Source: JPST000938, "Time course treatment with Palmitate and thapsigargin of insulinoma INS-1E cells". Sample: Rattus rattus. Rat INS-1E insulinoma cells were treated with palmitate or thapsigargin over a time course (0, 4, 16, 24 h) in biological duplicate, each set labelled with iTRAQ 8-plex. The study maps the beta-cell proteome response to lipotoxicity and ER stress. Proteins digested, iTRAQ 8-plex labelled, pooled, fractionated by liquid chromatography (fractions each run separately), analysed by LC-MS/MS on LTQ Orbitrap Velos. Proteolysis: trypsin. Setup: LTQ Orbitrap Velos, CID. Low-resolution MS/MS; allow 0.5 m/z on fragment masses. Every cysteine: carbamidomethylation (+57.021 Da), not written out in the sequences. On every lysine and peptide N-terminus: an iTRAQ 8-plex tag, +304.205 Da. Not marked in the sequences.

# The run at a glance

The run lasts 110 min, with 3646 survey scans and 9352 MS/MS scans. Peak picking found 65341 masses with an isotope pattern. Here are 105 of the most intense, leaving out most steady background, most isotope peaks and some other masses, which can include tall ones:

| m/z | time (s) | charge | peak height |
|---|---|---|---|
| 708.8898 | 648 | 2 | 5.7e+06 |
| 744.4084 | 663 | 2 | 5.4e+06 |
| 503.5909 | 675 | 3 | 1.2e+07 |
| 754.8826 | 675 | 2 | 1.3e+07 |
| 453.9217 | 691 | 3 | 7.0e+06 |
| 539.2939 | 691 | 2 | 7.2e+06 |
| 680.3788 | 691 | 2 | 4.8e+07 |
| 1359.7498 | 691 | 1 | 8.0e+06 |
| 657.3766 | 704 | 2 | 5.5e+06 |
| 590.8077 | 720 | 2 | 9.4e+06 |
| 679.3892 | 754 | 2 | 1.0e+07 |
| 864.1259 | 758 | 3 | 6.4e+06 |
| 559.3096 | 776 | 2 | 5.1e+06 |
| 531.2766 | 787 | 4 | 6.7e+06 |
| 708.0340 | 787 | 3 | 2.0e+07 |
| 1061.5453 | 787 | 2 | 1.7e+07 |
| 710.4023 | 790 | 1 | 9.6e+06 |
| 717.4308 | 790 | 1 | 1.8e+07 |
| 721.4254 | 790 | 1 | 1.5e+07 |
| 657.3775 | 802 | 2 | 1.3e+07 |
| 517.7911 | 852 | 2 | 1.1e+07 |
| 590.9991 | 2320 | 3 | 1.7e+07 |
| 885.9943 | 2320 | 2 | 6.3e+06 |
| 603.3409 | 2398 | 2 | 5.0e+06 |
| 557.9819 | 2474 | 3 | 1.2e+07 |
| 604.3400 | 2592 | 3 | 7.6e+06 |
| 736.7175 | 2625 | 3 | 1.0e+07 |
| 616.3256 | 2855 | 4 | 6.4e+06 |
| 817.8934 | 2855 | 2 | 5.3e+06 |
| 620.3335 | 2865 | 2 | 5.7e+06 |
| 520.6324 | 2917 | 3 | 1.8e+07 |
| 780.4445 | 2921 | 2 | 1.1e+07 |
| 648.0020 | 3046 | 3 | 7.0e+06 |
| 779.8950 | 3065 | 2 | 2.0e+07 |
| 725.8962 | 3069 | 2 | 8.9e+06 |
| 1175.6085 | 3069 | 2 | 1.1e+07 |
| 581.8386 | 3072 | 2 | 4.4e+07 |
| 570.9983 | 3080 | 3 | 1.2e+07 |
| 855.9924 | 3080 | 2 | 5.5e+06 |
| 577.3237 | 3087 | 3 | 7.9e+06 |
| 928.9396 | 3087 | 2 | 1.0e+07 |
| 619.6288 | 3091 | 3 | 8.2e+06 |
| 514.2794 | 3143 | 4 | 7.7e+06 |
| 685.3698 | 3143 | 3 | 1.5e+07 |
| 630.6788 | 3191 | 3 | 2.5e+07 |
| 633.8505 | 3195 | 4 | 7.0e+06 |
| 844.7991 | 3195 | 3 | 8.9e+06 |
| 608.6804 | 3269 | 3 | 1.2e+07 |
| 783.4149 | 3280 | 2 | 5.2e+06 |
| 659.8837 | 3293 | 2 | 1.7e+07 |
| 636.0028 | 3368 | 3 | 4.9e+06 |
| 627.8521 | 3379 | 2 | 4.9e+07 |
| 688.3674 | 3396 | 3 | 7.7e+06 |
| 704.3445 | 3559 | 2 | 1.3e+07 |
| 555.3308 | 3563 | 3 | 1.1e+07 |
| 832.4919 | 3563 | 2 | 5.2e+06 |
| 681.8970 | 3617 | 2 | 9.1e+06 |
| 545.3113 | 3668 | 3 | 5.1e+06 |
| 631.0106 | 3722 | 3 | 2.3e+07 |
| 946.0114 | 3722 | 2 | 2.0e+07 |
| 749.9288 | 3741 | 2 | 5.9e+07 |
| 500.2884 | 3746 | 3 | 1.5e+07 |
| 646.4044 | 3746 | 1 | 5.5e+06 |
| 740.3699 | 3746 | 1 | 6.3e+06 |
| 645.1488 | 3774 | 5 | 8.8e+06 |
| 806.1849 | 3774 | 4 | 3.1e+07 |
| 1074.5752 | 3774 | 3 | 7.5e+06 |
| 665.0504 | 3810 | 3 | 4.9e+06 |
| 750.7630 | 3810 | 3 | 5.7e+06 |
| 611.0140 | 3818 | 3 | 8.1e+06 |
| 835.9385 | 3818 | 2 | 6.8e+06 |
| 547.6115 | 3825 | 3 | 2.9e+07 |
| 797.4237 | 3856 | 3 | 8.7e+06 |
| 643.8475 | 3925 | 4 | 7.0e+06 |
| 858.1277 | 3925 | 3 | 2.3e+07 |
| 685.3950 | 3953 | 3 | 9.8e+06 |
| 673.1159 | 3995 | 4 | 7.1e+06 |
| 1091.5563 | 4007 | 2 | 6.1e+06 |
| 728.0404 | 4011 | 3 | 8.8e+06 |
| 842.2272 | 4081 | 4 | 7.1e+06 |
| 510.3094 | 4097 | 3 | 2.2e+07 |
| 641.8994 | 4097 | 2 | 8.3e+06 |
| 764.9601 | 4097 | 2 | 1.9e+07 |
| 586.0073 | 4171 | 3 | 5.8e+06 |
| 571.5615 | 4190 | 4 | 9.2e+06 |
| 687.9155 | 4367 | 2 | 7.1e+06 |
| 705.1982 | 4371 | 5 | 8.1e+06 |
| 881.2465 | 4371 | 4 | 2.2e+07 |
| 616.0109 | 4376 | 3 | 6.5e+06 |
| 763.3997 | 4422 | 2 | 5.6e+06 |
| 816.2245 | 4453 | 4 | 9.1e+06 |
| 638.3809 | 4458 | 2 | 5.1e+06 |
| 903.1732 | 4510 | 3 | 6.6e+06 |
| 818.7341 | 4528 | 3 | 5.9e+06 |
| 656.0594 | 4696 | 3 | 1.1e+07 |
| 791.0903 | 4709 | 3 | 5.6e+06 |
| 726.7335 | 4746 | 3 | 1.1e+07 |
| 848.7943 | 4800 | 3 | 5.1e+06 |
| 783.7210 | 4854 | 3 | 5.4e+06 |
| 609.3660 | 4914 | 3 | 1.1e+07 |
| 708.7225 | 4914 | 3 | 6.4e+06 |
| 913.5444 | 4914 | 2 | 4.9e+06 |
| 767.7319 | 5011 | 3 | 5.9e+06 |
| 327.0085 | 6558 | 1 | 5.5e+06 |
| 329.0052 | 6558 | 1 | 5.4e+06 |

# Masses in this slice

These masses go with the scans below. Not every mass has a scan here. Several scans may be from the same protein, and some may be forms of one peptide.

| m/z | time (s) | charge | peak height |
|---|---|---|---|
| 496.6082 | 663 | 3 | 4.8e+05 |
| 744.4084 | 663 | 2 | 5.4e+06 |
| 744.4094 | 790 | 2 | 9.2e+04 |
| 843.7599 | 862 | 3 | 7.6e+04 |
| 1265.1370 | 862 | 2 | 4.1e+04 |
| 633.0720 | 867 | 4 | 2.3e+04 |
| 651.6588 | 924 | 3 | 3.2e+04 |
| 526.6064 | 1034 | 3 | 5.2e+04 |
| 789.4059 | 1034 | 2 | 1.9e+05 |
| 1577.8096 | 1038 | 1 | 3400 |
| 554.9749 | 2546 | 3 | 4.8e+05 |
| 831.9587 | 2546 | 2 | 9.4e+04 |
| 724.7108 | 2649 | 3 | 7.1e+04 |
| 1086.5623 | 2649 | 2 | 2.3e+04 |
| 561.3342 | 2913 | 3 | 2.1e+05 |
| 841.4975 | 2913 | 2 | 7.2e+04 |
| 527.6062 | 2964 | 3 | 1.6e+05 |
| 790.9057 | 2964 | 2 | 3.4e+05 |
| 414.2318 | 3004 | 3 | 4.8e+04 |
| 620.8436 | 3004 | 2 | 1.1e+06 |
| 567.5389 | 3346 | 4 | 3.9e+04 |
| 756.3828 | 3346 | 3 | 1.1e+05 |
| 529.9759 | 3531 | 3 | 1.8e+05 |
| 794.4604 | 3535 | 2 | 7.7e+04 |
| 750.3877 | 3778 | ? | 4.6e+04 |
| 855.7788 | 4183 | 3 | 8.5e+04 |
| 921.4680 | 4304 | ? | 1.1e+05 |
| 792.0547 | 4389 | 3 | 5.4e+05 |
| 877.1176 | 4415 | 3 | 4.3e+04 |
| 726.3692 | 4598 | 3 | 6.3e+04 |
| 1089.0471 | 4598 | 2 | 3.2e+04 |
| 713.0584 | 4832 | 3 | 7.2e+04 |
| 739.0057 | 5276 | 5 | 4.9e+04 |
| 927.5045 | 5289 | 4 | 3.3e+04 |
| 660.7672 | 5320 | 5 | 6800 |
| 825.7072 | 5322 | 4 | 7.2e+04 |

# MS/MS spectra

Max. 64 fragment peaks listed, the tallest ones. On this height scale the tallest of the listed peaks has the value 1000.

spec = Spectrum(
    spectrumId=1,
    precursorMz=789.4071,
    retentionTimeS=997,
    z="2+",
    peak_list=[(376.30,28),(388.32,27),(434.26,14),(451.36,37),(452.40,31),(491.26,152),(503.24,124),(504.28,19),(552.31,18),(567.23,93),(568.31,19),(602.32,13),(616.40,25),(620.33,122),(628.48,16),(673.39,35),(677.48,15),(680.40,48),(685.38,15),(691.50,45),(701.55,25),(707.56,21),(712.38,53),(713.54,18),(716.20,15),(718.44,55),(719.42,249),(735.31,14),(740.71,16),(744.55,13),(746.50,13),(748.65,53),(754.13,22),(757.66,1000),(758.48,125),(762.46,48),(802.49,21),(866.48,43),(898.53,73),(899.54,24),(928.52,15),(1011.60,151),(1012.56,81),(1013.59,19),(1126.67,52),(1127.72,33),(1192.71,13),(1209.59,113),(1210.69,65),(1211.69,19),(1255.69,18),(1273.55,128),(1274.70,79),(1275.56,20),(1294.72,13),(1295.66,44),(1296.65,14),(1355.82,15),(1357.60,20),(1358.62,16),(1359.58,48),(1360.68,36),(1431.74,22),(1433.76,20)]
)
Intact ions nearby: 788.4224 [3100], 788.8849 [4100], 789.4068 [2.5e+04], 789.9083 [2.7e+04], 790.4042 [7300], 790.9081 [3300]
Peak labels: y1 (451.36); y3 (712.38); y5 (898.53); y6 (1011.60); y7 (1126.67); b2 (567.23); b3 (680.40); b5 (866.48); b4-H2O (719.42); b2 iso1 (568.31); y3 iso1 (713.54); y5 iso1 (899.54); y6 iso1 (1012.56); y7 iso1 (1127.72)
Ranking:
1. M[Oxidation]DLGECTK [high]
From: LUC7-like (Luc7l1, G3V9R0, Rattus norvegicus)

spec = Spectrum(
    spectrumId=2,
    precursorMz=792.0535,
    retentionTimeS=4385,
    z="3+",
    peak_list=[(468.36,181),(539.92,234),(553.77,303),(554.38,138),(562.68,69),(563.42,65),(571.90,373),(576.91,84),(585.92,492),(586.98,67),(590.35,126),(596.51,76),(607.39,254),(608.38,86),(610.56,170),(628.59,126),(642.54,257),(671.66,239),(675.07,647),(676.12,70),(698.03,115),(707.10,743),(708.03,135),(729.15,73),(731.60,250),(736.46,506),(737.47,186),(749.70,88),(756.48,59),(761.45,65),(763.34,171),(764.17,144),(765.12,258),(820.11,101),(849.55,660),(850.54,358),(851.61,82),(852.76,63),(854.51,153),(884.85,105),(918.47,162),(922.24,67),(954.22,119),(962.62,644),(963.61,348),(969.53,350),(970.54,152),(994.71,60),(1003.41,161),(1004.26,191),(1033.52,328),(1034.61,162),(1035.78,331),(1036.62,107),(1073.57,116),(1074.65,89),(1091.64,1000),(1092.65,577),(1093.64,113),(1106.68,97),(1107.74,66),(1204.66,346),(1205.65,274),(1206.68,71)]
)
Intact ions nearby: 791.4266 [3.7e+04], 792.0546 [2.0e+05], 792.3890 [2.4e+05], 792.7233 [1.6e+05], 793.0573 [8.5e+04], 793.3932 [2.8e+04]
Peak labels: no assignments
Ranking: none found

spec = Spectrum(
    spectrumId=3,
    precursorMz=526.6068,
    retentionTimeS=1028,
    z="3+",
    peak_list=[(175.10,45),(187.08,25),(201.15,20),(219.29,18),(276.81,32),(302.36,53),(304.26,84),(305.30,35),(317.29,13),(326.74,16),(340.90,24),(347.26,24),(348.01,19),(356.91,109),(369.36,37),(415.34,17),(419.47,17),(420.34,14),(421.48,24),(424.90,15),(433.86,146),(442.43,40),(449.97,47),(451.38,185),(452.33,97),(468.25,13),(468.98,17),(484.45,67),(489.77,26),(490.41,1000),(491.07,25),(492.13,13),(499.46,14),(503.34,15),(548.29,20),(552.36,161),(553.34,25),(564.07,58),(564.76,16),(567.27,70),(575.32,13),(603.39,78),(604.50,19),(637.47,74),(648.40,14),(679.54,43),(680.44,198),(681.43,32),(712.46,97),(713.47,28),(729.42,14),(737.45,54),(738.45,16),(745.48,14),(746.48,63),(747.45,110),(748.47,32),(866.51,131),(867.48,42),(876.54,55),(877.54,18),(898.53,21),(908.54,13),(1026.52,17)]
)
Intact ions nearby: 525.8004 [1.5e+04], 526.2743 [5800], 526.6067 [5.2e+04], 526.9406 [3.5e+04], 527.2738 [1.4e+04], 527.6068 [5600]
Same neutral mass as scan 1, at another charge. The peaks in common include that scan's b2, b3, b5, y1, y3 and y5.
Peak labels: y1 (451.38); y2 (552.36); y2(2+) (276.81); y3 (712.46); y3(2+) (356.91); y4(2+) (421.48); y5 (898.53); y5(2+) (449.97); b2 (567.27); b3 (680.44); b4 (737.45); b4(2+) (369.36); b5 (866.51); b5(2+) (433.86); b6 (1026.52); y2 iso1 (553.34); b3 iso1 (681.43); y3 iso1 (713.47); b4 iso1 (738.45); b5 iso1 (867.48)
Ranking:
1. M[Oxidation]DLGECTK [high]
From: LUC7-like (Luc7l1, G3V9R0, Rattus norvegicus)

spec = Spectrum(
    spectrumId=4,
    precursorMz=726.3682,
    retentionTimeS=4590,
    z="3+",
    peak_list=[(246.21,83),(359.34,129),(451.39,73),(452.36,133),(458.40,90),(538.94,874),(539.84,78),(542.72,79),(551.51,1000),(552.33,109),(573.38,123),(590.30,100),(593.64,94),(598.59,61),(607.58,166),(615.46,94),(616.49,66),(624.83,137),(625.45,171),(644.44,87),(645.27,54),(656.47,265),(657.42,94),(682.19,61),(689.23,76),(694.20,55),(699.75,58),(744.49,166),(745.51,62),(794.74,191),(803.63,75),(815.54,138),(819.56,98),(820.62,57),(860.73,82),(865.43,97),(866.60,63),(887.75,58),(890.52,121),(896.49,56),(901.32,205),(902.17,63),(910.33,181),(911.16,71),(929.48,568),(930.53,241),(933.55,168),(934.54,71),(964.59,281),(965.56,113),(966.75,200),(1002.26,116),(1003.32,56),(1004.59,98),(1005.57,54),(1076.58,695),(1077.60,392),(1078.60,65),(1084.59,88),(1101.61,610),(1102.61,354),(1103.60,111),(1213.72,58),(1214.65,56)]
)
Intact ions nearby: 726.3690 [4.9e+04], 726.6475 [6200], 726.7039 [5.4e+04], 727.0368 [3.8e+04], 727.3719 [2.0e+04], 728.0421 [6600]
Peak labels: y2 (246.21); y3 (359.34); y4 (458.40); y5 (573.38); y7 (819.56); y8 (933.55); y9 (1004.59); y10 (1101.61); y10(2+) (551.51); y11(2+) (624.83); y12(2+) (682.19); b1 (452.36); b2 (615.46); b3 (744.49); b4 (815.54); b5 (929.48); b6 (1076.58); b6(2+) (538.94); b12(2+) (860.73); b13(2+) (910.33); b14(2+) (966.75); b15(2+) (1002.26); y10-NH3 (1084.59); b3 iso1 (745.51); y7 iso1 (820.62); b5 iso1 (930.53); y8 iso1 (934.54); y9 iso1 (1005.57); b6 iso1 (1077.60); y10 iso1 (1102.61)
Ranking:
1. FYEANFPANVM[Oxidation]DVIAR [high]
From: Probable ATP-dependent RNA helicase DDX5 (Ddx5, A0A8I6G4Y3, Rattus norvegicus)

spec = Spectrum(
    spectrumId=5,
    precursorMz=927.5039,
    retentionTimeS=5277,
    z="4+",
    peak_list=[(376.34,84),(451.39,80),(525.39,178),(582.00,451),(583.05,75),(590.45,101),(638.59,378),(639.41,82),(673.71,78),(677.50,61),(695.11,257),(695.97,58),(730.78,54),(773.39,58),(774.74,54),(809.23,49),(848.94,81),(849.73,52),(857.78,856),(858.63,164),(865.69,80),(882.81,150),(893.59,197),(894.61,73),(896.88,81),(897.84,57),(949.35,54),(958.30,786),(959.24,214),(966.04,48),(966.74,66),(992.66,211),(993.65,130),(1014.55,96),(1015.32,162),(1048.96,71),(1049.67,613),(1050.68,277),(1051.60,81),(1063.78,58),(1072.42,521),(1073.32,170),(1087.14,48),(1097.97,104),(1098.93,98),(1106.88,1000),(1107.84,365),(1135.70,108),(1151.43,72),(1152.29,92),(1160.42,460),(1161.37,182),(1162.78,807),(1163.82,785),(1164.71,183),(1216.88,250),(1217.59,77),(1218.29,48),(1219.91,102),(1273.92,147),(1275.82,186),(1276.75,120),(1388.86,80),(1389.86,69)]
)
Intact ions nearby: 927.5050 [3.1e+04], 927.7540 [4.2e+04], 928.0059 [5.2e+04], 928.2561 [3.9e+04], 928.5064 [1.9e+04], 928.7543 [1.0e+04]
Peak labels: no assignments
Ranking: no peptide assigned

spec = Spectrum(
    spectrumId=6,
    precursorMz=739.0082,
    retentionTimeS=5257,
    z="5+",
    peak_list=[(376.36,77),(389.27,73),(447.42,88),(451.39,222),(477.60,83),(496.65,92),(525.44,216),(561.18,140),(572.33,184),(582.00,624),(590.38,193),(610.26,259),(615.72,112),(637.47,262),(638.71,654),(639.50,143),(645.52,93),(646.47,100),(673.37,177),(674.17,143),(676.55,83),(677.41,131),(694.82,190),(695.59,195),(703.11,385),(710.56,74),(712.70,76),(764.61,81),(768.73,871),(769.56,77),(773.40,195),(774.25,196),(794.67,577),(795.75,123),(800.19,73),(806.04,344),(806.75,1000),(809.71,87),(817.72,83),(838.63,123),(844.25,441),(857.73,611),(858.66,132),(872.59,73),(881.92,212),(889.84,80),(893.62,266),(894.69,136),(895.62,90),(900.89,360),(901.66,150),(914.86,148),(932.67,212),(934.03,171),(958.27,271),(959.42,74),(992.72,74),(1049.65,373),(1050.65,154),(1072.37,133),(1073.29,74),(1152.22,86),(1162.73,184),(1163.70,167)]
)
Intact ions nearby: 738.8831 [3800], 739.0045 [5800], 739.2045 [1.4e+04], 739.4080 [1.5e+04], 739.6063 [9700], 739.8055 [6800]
Peak labels: y1 (451.39); y10(2+) (857.73); y11(2+) (914.86); y12(2+) (958.27); y15(2+) (1152.22); y15(3+) (768.73); y17(3+) (844.25); y19(3+) (900.89); b1 (376.36); b3 (590.38); b4 (677.41); b5 (764.61); b6 (893.62); b7 (992.72); b8 (1049.65); b9 (1162.73); b9(2+) (582.00); b15(2+) (932.67); b3-H2O (572.33); y14(2+) or y24(3+) (1072.37); b6 iso1 (894.69); b8 iso1 (1050.65); b9 iso1 (1163.70)
Ranking:
1. ATLSSEVGIIICDISNPASLDEM[Oxidation]AKK [high]
From: Saccharopine dehydrogenase-like oxidoreductase (Sccpdh, Q6AY30, Rattus norvegicus)

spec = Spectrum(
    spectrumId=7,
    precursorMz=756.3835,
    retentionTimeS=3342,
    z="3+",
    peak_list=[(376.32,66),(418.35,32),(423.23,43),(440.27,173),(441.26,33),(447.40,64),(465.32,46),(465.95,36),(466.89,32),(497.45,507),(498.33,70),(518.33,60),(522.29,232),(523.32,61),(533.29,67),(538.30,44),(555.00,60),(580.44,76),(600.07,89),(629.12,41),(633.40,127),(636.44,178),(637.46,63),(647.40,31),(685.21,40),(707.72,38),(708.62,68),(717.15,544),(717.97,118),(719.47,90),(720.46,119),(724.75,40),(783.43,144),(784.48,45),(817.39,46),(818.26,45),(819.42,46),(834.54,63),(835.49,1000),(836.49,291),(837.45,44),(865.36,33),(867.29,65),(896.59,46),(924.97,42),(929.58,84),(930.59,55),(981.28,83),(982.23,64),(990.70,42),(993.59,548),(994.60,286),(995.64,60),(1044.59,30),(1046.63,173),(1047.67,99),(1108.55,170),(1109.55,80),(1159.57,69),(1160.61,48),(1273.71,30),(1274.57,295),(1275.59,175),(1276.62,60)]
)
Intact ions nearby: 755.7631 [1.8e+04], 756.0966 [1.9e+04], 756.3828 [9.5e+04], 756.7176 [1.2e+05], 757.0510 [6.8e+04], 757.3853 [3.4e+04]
Peak labels: y4 (522.29); y5 (636.44); y6 (783.43); y7 (896.59); y8 (993.59); y8(2+) (497.45); y9 (1108.55); y9(2+) (555.00); y12(2+) (717.15); b1 (376.32); b2 (447.40); b3 (518.33); b4 (633.40); b5 (720.46); b6 (835.49); b8 (1046.63); b9 (1159.57); b9(2+) (580.44); b10 (1274.57); b16(2+) (990.70); y4 iso1 (523.32); y5 iso1 (637.46); y6 iso1 (784.48); b6 iso1 (836.49); y8 iso1 (994.60); b8 iso1 (1047.67); y9 iso1 (1109.55); b9 iso1 (1160.61); b10 iso1 (1275.59)
Ranking:
1. AAADSDPNLDPLM[Oxidation]NPHIR [high]
From: Zinc finger protein-like 1 (Zfpl1, A6HZD4, Rattus norvegicus)

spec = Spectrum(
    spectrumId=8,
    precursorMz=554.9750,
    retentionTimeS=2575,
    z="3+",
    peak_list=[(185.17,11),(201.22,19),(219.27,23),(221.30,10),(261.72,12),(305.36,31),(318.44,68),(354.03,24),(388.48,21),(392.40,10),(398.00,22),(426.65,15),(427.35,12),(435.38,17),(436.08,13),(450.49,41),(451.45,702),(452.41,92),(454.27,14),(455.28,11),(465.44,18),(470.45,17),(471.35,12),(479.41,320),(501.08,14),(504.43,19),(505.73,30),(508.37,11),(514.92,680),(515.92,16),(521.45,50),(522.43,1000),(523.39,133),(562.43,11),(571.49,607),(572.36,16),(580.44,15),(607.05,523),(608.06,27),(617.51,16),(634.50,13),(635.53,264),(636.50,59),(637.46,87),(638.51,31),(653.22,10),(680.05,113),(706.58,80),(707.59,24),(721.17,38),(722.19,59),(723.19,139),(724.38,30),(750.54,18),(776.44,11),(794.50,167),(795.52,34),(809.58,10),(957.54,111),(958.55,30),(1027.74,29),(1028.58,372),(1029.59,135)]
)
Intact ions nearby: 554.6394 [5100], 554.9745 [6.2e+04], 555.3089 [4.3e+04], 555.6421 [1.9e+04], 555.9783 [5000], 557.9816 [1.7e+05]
Peak labels: y1 (451.45); y2 (522.43); y3 (635.53); y3(2+) (318.44); y4 (706.58); y4(2+) (354.03); b5 (794.50); b5(2+) (398.00); b6 (957.54); b7 (1028.58); b7(2+) (514.92); b8(2+) (571.49); b9(2+) (607.05); b7-H2O(2+) (505.73); b6(2+) or b2 (479.41); y1 iso1 (452.41); y2 iso1 (523.39); y4 iso1 (707.59); b5 iso1 (795.52); b6 iso1 (958.55); b7 iso1 (1029.59)
Ranking:
1. SSDEAYAIAK [high]
From: Succinate--CoA ligase [ADP-forming] subunit beta, mitochondrial (Sucla2, A0A8I6A1U8, Rattus norvegicus)

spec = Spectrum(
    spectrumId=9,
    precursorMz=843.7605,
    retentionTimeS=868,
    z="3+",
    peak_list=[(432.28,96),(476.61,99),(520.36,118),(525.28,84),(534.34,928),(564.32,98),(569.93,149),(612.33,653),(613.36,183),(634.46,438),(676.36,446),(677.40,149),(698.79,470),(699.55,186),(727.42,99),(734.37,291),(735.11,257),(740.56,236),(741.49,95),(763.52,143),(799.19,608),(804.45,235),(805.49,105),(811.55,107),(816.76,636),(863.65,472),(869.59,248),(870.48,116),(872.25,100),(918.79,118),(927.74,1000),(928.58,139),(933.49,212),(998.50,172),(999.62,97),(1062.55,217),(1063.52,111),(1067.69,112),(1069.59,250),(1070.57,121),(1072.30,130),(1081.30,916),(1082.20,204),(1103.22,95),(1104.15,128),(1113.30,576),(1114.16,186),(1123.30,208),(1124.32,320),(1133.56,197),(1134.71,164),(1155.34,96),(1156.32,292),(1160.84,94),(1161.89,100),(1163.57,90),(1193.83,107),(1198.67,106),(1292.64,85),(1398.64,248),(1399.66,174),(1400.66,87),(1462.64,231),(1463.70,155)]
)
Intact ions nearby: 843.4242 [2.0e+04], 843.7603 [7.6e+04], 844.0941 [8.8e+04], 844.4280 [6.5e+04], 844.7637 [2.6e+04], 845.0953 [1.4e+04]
Peak labels: y4 (432.28); y6 (676.36); y7 (804.45); y8 (933.49); y9 (1062.55); y10 (1133.56); y13 (1462.64); y16(2+) (1069.59); b2 (520.36); b4 (1067.69); b4(2+) (534.34); b5(2+) (569.93); b6(2+) (634.46); b7(2+) (698.79); b8(2+) (734.37); b9(2+) (799.19); b10(2+) (863.65); b11(2+) (927.74); y6 iso1 (677.40); y7 iso1 (805.49); y9 iso1 (1063.52); y13 iso1 (1463.70)
Ranking:
1. SQKDAEEAEEQPM[Oxidation]AVSR [high]
From: Condensin-2 complex subunit H2 (Ncaph2, Q4V8I2, Rattus norvegicus)

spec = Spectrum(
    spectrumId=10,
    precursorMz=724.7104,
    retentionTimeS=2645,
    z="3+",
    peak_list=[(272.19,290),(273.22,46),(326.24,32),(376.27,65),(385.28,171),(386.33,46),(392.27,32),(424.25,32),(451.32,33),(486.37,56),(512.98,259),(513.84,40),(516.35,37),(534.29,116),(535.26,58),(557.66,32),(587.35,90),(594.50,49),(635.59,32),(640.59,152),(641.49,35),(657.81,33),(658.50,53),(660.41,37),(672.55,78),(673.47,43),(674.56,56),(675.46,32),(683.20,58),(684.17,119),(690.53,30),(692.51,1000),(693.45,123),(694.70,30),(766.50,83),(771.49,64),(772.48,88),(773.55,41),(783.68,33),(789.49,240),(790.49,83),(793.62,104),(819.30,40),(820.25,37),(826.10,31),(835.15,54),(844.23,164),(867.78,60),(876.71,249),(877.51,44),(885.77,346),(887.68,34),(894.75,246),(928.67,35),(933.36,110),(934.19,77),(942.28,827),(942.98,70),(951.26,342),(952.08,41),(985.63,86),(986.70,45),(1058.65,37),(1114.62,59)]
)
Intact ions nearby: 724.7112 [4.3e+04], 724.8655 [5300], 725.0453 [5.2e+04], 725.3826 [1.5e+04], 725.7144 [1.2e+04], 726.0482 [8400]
Peak labels: y2 (272.19); y3 (385.28); y4 (486.37); y5 (587.35); y7 (772.48); y10 (1058.65); y11(2+) (594.50); y13(2+) (692.51); b1 (376.27); b3 (534.29); b6 (789.49); b8 (985.63); b9 (1114.62); b14(2+) (793.62); b15(2+) (844.23); b16(2+) (894.75); b17(2+) (951.26); b3-H2O (516.35); b16-H2O(2+) (885.77); b17-H2O(2+) (942.28); y3 iso1 (386.33); y7 iso1 (773.55); b6 iso1 (790.49); b8 iso1 (986.70)
Ranking:
1. AGTPASPVEGNDGQTTLPR [high]
From: Ribosomal RNA processing 1B (Rrp1b, A0ABK0LB97, Rattus norvegicus)

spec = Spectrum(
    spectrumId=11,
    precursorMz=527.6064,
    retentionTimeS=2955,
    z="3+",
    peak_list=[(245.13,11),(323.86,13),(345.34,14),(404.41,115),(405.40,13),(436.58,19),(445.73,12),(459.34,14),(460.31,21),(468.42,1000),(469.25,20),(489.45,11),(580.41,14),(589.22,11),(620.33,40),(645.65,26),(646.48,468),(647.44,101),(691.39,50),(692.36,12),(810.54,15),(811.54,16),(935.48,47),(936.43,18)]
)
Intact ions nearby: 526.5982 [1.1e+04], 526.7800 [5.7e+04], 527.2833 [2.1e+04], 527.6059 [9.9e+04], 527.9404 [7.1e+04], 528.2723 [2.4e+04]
Peak labels: y4 (460.31); y5 (620.33); y6 (691.39); y8 (935.48); y8(2+) (468.42); b1 (404.41); b3 (646.48); b1 iso1 (405.40); y6 iso1 (692.36); y8 iso1 (936.43)
Ranking:
1. VIEPM[Oxidation]ACDGLR [high]
From: Plasma membrane calcium-transporting ATPase 2 (Atp2b2, P11506, Rattus norvegicus)

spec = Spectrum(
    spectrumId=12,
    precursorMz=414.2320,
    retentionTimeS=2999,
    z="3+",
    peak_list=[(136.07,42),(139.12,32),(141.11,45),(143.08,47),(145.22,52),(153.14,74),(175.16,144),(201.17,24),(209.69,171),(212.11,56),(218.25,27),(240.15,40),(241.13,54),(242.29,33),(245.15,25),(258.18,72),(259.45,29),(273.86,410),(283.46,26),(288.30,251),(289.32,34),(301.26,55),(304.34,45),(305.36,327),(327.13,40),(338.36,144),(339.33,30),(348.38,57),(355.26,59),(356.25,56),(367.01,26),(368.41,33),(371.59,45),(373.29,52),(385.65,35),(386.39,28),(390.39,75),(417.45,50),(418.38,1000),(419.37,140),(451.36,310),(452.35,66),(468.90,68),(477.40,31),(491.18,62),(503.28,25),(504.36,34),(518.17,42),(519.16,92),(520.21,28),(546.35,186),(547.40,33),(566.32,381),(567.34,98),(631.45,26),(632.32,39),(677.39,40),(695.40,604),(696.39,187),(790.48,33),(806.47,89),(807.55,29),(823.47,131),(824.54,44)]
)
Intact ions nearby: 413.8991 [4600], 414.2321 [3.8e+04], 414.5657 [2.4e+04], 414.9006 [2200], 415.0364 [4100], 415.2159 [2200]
Peak labels: y1 (175.16); y2 (288.30); y3 (451.36); y4 (566.32); y5 (695.40); y5(2+) (348.38); y6 (823.47); b1 (418.38); b1(2+) (209.69); b2 (546.35); b2(2+) (273.86); b3(2+) (338.36); b4 (790.48); y6-NH3 (806.47); a1 (390.39); imm. Y (136.07); b1 iso1 (419.37); y3 iso1 (452.35); b2 iso1 (547.40); y4 iso1 (567.34); y5 iso1 (696.39); y6-NH3 iso1 (807.55); y6 iso1 (824.54)
Ranking:
1. IQEDYLR [high]
From: Myosin regulatory light chain RLC-A (Rlc-a, P13832, Rattus norvegicus) (or a close relative)

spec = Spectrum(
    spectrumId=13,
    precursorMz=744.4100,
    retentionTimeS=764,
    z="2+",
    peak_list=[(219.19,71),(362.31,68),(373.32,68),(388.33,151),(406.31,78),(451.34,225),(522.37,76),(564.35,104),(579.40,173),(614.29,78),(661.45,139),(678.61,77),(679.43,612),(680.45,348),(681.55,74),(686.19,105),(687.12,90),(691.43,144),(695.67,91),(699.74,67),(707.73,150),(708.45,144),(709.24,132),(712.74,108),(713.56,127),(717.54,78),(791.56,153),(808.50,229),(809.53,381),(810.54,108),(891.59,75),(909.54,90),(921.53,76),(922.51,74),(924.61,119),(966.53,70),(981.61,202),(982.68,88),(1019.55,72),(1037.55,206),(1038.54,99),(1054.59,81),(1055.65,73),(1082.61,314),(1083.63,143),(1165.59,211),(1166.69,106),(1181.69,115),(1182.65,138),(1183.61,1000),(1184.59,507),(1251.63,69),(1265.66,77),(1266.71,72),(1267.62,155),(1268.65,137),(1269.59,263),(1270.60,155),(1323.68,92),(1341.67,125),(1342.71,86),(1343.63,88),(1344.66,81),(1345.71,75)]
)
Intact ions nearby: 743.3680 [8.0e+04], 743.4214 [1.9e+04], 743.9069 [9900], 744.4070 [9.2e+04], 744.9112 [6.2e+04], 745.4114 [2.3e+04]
Peak labels: y1 (451.34); y2 (522.37); y3 (579.40); y4 (680.45); y5 (809.53); y6 (924.61); y7 (981.61); y8 (1082.61); b1 (406.31); b3 (564.35); b4 (679.43); b5 (808.50); b6 (909.54); b7 (966.53); b8 (1037.55); b4-H2O (661.45); b6-H2O (891.59); b8-H2O (1019.55); y4 iso1 (681.55); y5 iso1 (810.54); y7 iso1 (982.68); b8 iso1 (1038.54); y8 iso1 (1083.63)
Ranking:
1. TTGDETGAK [high]
From: Small ribosomal subunit protein eS1 (Rps3a, P49242, Rattus norvegicus)

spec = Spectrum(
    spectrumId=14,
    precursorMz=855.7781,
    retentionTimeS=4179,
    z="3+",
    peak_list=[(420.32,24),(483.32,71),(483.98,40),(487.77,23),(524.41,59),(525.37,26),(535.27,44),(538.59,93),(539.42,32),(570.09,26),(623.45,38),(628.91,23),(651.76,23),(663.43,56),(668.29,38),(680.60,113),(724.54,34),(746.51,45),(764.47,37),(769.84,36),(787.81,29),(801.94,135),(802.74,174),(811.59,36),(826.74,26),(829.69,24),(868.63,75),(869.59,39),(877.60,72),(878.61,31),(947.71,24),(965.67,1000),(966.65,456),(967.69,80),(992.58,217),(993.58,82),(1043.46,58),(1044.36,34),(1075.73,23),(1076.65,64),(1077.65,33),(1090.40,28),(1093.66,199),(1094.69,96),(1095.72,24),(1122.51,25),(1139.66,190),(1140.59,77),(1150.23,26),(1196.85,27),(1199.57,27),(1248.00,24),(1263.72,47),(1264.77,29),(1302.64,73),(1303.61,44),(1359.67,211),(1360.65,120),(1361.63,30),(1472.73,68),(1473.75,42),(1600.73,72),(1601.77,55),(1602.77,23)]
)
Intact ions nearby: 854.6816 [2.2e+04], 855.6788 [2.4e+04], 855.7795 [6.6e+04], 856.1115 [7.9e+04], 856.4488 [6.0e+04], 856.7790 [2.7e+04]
Peak labels: y4 (524.41); y5 (623.45); y6 (724.54); y7 (811.59); y8 (868.63); y9 (965.67); y9(2+) (483.32); y10 (1093.66); y12 (1263.72); b1 (420.32); b2 (535.27); b3 (663.43); b4 (764.47); b5 (877.60); b6 (992.58); b8 (1302.64); b9 (1359.67); b9(2+) (680.60); b10 (1472.73); b11 (1600.73); y9-H2O (947.71); y10-H2O (1075.73); y10-NH3 (1076.65); y10-H2O(2+) (538.59); b4-H2O (746.51); b7 or b18(2+) (1139.66); y4 iso1 (525.37); y8 iso1 (869.59); b5 iso1 (878.61); y9 iso1 (966.65); b6 iso1 (993.58); y10-NH3 iso1 (1077.65); y10 iso1 (1094.69); y12 iso1 (1264.77); b8 iso1 (1303.61); b9 iso1 (1360.65); b10 iso1 (1473.75); b11 iso1 (1601.77)
Ranking:
1. DDQTLDFYGIQPGSTVHVLR [high]
From: Ubiquitin-like 7 (Ubl7, A0A8I5ZWS3, Rattus norvegicus)

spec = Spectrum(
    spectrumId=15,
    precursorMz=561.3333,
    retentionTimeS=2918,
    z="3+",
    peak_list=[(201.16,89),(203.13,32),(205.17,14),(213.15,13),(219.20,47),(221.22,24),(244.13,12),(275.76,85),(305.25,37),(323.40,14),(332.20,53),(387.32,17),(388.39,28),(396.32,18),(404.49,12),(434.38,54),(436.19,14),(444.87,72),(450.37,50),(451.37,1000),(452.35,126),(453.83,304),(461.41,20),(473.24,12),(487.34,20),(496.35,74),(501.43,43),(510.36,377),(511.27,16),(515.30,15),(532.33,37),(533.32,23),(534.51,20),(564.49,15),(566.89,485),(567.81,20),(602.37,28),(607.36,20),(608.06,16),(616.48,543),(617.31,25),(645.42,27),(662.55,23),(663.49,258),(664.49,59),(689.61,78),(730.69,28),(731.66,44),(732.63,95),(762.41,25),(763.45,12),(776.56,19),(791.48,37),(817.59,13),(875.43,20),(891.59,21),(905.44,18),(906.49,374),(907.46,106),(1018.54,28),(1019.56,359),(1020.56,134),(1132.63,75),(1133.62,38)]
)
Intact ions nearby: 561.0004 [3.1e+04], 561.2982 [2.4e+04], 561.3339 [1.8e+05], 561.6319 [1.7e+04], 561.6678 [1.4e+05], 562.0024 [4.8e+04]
Peak labels: y1 (451.37); y2(2+) (275.76); y3 (663.49); y4 (776.56); y5 (891.59); b4 (791.48); b5 (906.49); b5(2+) (453.83); b6 (1019.56); b7 (1132.63); b7(2+) (566.89); b8(2+) (616.48); y2-H2O (532.33); b5-H2O(2+) (444.87); b8-H2O(2+) (607.36); y6(2+) or b6(2+) (510.36); y1 iso1 (452.35); y3 iso1 (664.49); b5 iso1 (907.46); b6 iso1 (1020.56); b7 iso1 (1133.62)
Ranking:
1. EQTQDLIVK [high]
From: Conserved oligomeric Golgi complex subunit 6 (Cog6, Q68FP9, Rattus norvegicus)

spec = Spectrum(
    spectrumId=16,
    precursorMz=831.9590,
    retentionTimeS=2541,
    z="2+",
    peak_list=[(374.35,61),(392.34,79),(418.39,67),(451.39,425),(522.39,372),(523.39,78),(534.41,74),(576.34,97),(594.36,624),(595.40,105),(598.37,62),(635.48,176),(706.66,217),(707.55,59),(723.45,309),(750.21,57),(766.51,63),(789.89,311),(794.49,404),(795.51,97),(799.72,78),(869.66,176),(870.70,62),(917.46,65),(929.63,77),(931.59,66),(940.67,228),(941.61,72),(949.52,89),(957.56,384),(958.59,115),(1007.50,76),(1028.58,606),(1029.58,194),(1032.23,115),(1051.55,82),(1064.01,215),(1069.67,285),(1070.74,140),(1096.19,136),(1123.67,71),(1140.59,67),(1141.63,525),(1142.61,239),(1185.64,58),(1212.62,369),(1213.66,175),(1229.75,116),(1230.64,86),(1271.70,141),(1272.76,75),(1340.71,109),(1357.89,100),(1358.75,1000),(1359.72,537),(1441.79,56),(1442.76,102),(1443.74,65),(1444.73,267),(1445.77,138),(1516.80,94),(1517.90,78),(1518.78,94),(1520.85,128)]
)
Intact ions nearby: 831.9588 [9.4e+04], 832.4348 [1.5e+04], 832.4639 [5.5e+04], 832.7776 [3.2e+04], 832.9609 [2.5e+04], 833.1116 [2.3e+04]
The same neutral mass as scan 8, at another charge. Recurring here: that scan's b5, b6, b7, y2, y3 and y4.
Peak labels: y2 (522.39); y3 (635.48); y4 (706.66); y5 (869.66); y6 (940.67); y7 (1069.67); y9 (1271.70); b1 (392.34); b3 (594.36); b4 (723.45); b5 (794.49); b6 (957.56); b7 (1028.58); b8 (1141.63); b9 (1212.62); b3-H2O (576.34); b8-H2O (1123.67); a5 (766.51); y1 or a2 (451.39); y2 iso1 (523.39); b3 iso1 (595.40); y4 iso1 (707.55); b5 iso1 (795.51); y5 iso1 (870.70); y6 iso1 (941.61); b6 iso1 (958.59); b7 iso1 (1029.58); y7 iso1 (1070.74); b8 iso1 (1142.61); b9 iso1 (1213.66); y9 iso1 (1272.76)
Ranking:
1. SSDEAYAIAK [high]
From: Succinate--CoA ligase [ADP-forming] subunit beta, mitochondrial (Sucla2, A0A8I6A1U8, Rattus norvegicus)

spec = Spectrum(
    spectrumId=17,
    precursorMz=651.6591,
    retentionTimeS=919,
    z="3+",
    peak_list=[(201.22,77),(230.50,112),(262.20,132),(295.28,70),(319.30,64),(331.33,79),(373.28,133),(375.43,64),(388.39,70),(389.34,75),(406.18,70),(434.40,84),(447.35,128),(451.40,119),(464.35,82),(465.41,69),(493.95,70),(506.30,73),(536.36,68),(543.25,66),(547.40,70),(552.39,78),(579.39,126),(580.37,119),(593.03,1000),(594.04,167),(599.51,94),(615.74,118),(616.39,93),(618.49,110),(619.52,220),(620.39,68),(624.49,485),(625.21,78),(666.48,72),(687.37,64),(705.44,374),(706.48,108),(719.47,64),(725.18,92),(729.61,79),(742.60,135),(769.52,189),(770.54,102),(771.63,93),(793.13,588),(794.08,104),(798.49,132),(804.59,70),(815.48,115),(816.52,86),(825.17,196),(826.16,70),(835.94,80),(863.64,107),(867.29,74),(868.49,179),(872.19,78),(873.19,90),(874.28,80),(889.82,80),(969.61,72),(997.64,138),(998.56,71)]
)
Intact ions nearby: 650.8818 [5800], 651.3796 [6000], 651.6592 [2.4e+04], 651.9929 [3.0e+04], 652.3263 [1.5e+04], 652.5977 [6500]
Peak labels: y2 (331.33); y4(2+) (295.28); y6 (815.48); y8(2+) (493.95); y9(2+) (543.25); y10(2+) (593.03); b1 (406.18); b4 (769.52); b5 (868.49); b9(2+) (618.49); y6-NH3 (798.49); b4 iso1 (770.54)
Ranking:
1. TM[Oxidation]TDVVGNPEEERR [high]
From: SWI/SNF related, matrix associated, actin dependent regulator of chromatin, subfamily d, member 1 (Smarcd1, D3ZBS9, Rattus norvegicus)

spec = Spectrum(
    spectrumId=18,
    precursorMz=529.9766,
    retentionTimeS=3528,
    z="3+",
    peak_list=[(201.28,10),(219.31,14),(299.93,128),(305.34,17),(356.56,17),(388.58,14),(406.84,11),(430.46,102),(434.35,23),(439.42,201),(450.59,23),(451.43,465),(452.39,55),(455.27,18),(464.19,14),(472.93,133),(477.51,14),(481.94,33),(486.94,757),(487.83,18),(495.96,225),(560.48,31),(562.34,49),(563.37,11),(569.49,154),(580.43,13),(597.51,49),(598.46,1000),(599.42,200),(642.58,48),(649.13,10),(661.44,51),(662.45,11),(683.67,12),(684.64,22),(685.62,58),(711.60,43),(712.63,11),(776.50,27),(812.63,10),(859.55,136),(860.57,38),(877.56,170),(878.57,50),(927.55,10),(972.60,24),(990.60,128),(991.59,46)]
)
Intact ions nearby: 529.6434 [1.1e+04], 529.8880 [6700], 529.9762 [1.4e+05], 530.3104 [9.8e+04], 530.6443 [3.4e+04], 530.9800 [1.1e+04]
Peak labels: y1 (451.43); y2 (598.46); y2(2+) (299.93); y3 (711.60); y4 (812.63); b1 (434.35); b2 (562.34); b3 (661.44); b4 (776.50); b5 (877.56); b5(2+) (439.42); b6 (990.60); b6(2+) (495.96); b7(2+) (569.49); b5-H2O (859.55); b5-H2O(2+) (430.46); b6-H2O (972.60); b6-H2O(2+) (486.94); b7-H2O(2+) (560.48); y1 iso1 (452.39); b2 iso1 (563.37); y2 iso1 (599.42); b3 iso1 (662.45); y3 iso1 (712.63); b5-H2O iso1 (860.57); b5 iso1 (878.57); b6 iso1 (991.59)
Ranking:
1. EQVDTLFK [high]
From: CCAAT/enhancer-binding protein zeta (Cebpz, D3ZNU1, Rattus norvegicus)

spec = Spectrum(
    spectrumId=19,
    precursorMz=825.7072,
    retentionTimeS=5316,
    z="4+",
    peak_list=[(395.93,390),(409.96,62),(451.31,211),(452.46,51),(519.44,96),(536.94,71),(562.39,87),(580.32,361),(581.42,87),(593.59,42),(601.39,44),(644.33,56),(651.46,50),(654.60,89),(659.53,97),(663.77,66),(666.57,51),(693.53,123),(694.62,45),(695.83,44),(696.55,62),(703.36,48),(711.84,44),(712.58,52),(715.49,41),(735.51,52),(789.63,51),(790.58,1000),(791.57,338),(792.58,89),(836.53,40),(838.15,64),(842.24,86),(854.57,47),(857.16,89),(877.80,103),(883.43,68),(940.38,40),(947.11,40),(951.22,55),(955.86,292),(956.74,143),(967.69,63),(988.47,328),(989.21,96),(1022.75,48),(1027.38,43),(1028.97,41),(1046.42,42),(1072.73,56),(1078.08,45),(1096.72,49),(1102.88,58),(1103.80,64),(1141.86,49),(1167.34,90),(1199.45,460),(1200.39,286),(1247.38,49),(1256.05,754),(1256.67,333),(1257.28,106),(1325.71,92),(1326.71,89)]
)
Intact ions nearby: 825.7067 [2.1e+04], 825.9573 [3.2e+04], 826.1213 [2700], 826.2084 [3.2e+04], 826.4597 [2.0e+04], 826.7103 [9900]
Peak labels: y1 (451.31); y2 (580.32); y3 (693.53); y4 (790.58); y4(2+) (395.93); y15(2+) (988.47); y17(2+) (1102.88); y18(2+) (1167.34); b2 (519.44); b3 (666.57); b5 (854.57); b6 (967.69); b7 (1096.72); b9 (1325.71); b12(2+) (842.24); b13(2+) (877.80); b14(2+) (955.86); b18(2+) (1141.86); b19(2+) (1199.45); b20(2+) (1256.05); y2-H2O (562.39); y7-NH3 (1072.73); b5-H2O (836.53); y2 iso1 (581.42); y3 iso1 (694.62); y4 iso1 (791.57); b9 iso1 (1326.71)
Ranking:
1. TIFSTLENDPLFARPFGADLPLEK [high]
From: Peroxisomal acyl-coenzyme A oxidase 3 (Acox3, Q63448, Rattus norvegicus)

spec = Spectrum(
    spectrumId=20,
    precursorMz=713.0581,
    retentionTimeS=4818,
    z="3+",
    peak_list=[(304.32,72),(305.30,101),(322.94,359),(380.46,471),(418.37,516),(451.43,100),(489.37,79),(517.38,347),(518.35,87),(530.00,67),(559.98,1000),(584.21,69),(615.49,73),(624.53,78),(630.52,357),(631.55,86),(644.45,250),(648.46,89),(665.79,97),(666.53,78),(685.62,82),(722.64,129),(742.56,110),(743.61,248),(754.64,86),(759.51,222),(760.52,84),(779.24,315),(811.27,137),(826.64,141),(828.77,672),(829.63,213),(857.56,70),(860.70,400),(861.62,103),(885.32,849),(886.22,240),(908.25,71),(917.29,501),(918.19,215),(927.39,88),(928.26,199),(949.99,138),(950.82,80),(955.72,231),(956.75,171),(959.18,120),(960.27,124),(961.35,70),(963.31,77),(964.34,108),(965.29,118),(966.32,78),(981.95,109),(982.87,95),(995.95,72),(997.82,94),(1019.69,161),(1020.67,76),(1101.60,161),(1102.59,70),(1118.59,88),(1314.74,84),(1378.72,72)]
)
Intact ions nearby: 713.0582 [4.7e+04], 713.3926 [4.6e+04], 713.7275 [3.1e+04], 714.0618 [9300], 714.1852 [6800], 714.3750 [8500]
Peak labels: y2 (304.32); y5 (644.45); y5(2+) (322.94); y6 (759.51); y6(2+) (380.46); y9 (1118.59); y9(2+) (559.98); y10(2+) (624.53); y12(2+) (754.64); y13(2+) (811.27); y14(2+) (860.70); b1 (418.37); b2 (517.38); b3 (630.52); b4 (743.61); b6 (1019.69); b9 (1378.72); b13(2+) (917.29); b14(2+) (981.95); y7-NH3 (857.56); y9-NH3 (1101.60); y10-H2O(2+) (615.49); a2 (489.37); b2 iso1 (518.35); b3 iso1 (631.55); y6 iso1 (760.52); b6 iso1 (1020.67); y9-NH3 iso1 (1102.59)
Ranking:
1. LVILM[Oxidation]EPFDDALRER [high]
From: Long-chain-fatty-acid--CoA ligase 6 (Acsl6, P33124, Rattus norvegicus)

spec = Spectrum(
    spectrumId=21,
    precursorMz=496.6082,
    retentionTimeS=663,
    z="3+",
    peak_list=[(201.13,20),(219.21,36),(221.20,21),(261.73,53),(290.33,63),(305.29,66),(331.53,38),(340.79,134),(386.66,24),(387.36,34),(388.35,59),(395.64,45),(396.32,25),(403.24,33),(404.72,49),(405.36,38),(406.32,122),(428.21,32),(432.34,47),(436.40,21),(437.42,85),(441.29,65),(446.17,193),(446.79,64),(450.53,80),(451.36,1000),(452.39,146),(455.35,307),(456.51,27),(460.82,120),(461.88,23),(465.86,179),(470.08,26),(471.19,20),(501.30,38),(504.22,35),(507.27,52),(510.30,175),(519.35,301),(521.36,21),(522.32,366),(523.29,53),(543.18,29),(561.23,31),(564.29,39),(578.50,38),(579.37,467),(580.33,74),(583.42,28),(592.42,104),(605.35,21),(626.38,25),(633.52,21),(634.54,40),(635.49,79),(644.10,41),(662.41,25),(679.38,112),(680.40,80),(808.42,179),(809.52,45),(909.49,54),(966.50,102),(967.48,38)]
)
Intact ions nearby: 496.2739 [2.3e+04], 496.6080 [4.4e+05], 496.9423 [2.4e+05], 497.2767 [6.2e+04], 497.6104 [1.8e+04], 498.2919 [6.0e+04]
The same neutral mass as scan 13, in a different charge state, but 2 min earlier. The peaks in common include scan 13's b3, b4, b5, b6, b7, y1, y2 and y3.
Peak labels: y1 (451.36); y2 (522.32); y3 (579.37); b1 (406.32); b2 (507.27); b3 (564.29); b4 (679.38); b5 (808.42); b6 (909.49); b6(2+) (455.35); b7 (966.50); b8(2+) (519.35); b6-H2O(2+) (446.17); b8-H2O(2+) (510.30); y1 iso1 (452.39); y2 iso1 (523.29); y3 iso1 (580.33); b7 iso1 (967.48)
Ranking:
1. TTGDETGAK [high]
From: Small ribosomal subunit protein eS1 (Rps3a, P49242, Rattus norvegicus)

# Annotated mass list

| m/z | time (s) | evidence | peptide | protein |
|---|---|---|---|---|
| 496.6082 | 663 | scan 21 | TTGDETGAK | Rps3a |
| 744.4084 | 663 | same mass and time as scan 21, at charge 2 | TTGDETGAK | Rps3a |
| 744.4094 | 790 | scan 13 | TTGDETGAK | Rps3a |
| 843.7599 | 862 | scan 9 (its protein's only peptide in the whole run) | SQKDAEEAEEQPM[Oxidation]AVSR | Ncaph2 (rests on one peptide) |
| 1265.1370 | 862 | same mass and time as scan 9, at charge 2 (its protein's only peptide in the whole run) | SQKDAEEAEEQPM[Oxidation]AVSR | Ncaph2 (rests on one peptide) |
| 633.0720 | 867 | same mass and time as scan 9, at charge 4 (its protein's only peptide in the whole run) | SQKDAEEAEEQPM[Oxidation]AVSR | Ncaph2 (rests on one peptide) |
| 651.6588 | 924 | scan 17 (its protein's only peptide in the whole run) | TM[Oxidation]TDVVGNPEEERR | Smarcd1 (rests on one peptide) |
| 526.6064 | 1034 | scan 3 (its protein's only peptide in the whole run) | M[Oxidation]DLGECTK | Luc7l1 (rests on one peptide) |
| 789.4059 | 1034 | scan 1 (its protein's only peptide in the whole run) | M[Oxidation]DLGECTK | Luc7l1 (rests on one peptide) |
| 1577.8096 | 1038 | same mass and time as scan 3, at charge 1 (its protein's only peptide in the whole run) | M[Oxidation]DLGECTK | Luc7l1 (rests on one peptide) |
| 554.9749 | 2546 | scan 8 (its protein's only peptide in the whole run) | SSDEAYAIAK | Sucla2 (rests on one peptide) |
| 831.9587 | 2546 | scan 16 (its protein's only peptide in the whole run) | SSDEAYAIAK | Sucla2 (rests on one peptide) |
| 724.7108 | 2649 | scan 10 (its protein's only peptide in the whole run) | AGTPASPVEGNDGQTTLPR | Rrp1b (rests on one peptide) |
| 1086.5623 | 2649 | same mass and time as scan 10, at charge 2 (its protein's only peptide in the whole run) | AGTPASPVEGNDGQTTLPR | Rrp1b (rests on one peptide) |
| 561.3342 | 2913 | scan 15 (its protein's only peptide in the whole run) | EQTQDLIVK | Cog6 (rests on one peptide) |
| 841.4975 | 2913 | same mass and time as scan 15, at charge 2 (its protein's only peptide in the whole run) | EQTQDLIVK | Cog6 (rests on one peptide) |
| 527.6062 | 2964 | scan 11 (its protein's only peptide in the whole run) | VIEPM[Oxidation]ACDGLR | Atp2b2 (rests on one peptide) |
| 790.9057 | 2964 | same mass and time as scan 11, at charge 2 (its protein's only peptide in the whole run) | VIEPM[Oxidation]ACDGLR | Atp2b2 (rests on one peptide) |
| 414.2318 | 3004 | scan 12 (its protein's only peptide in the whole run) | IQEDYLR | Rlc-a (or a close relative) (rests on one peptide) |
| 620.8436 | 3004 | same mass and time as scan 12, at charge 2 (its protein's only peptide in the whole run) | IQEDYLR | Rlc-a (or a close relative) (rests on one peptide) |
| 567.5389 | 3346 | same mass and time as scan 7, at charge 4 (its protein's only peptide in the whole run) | AAADSDPNLDPLM[Oxidation]NPHIR | Zfpl1 (rests on one peptide) |
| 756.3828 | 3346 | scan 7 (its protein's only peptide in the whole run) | AAADSDPNLDPLM[Oxidation]NPHIR | Zfpl1 (rests on one peptide) |
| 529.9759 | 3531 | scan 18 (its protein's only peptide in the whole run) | EQVDTLFK | Cebpz (rests on one peptide) |
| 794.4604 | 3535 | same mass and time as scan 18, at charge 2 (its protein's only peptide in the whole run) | EQVDTLFK | Cebpz (rests on one peptide) |
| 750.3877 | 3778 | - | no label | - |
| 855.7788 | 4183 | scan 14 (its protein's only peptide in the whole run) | DDQTLDFYGIQPGSTVHVLR | Ubl7 (rests on one peptide) |
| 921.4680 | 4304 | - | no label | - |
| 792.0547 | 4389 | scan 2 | no label | - |
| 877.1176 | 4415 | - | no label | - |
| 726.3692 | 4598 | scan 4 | FYEANFPANVM[Oxidation]DVIAR | Ddx5 |
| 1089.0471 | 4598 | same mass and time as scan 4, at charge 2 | FYEANFPANVM[Oxidation]DVIAR | Ddx5 |
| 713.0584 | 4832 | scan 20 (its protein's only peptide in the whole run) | LVILM[Oxidation]EPFDDALRER | Acsl6 (rests on one peptide) |
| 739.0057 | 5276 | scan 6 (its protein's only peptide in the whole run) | ATLSSEVGIIICDISNPASLDEM[Oxidation]AKK | Sccpdh (rests on one peptide) |
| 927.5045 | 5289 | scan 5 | no label | - |
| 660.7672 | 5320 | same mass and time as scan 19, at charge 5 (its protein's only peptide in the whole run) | TIFSTLENDPLFARPFGADLPLEK | Acox3 (rests on one peptide) |
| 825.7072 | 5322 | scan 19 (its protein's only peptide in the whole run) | TIFSTLENDPLFARPFGADLPLEK | Acox3 (rests on one peptide) |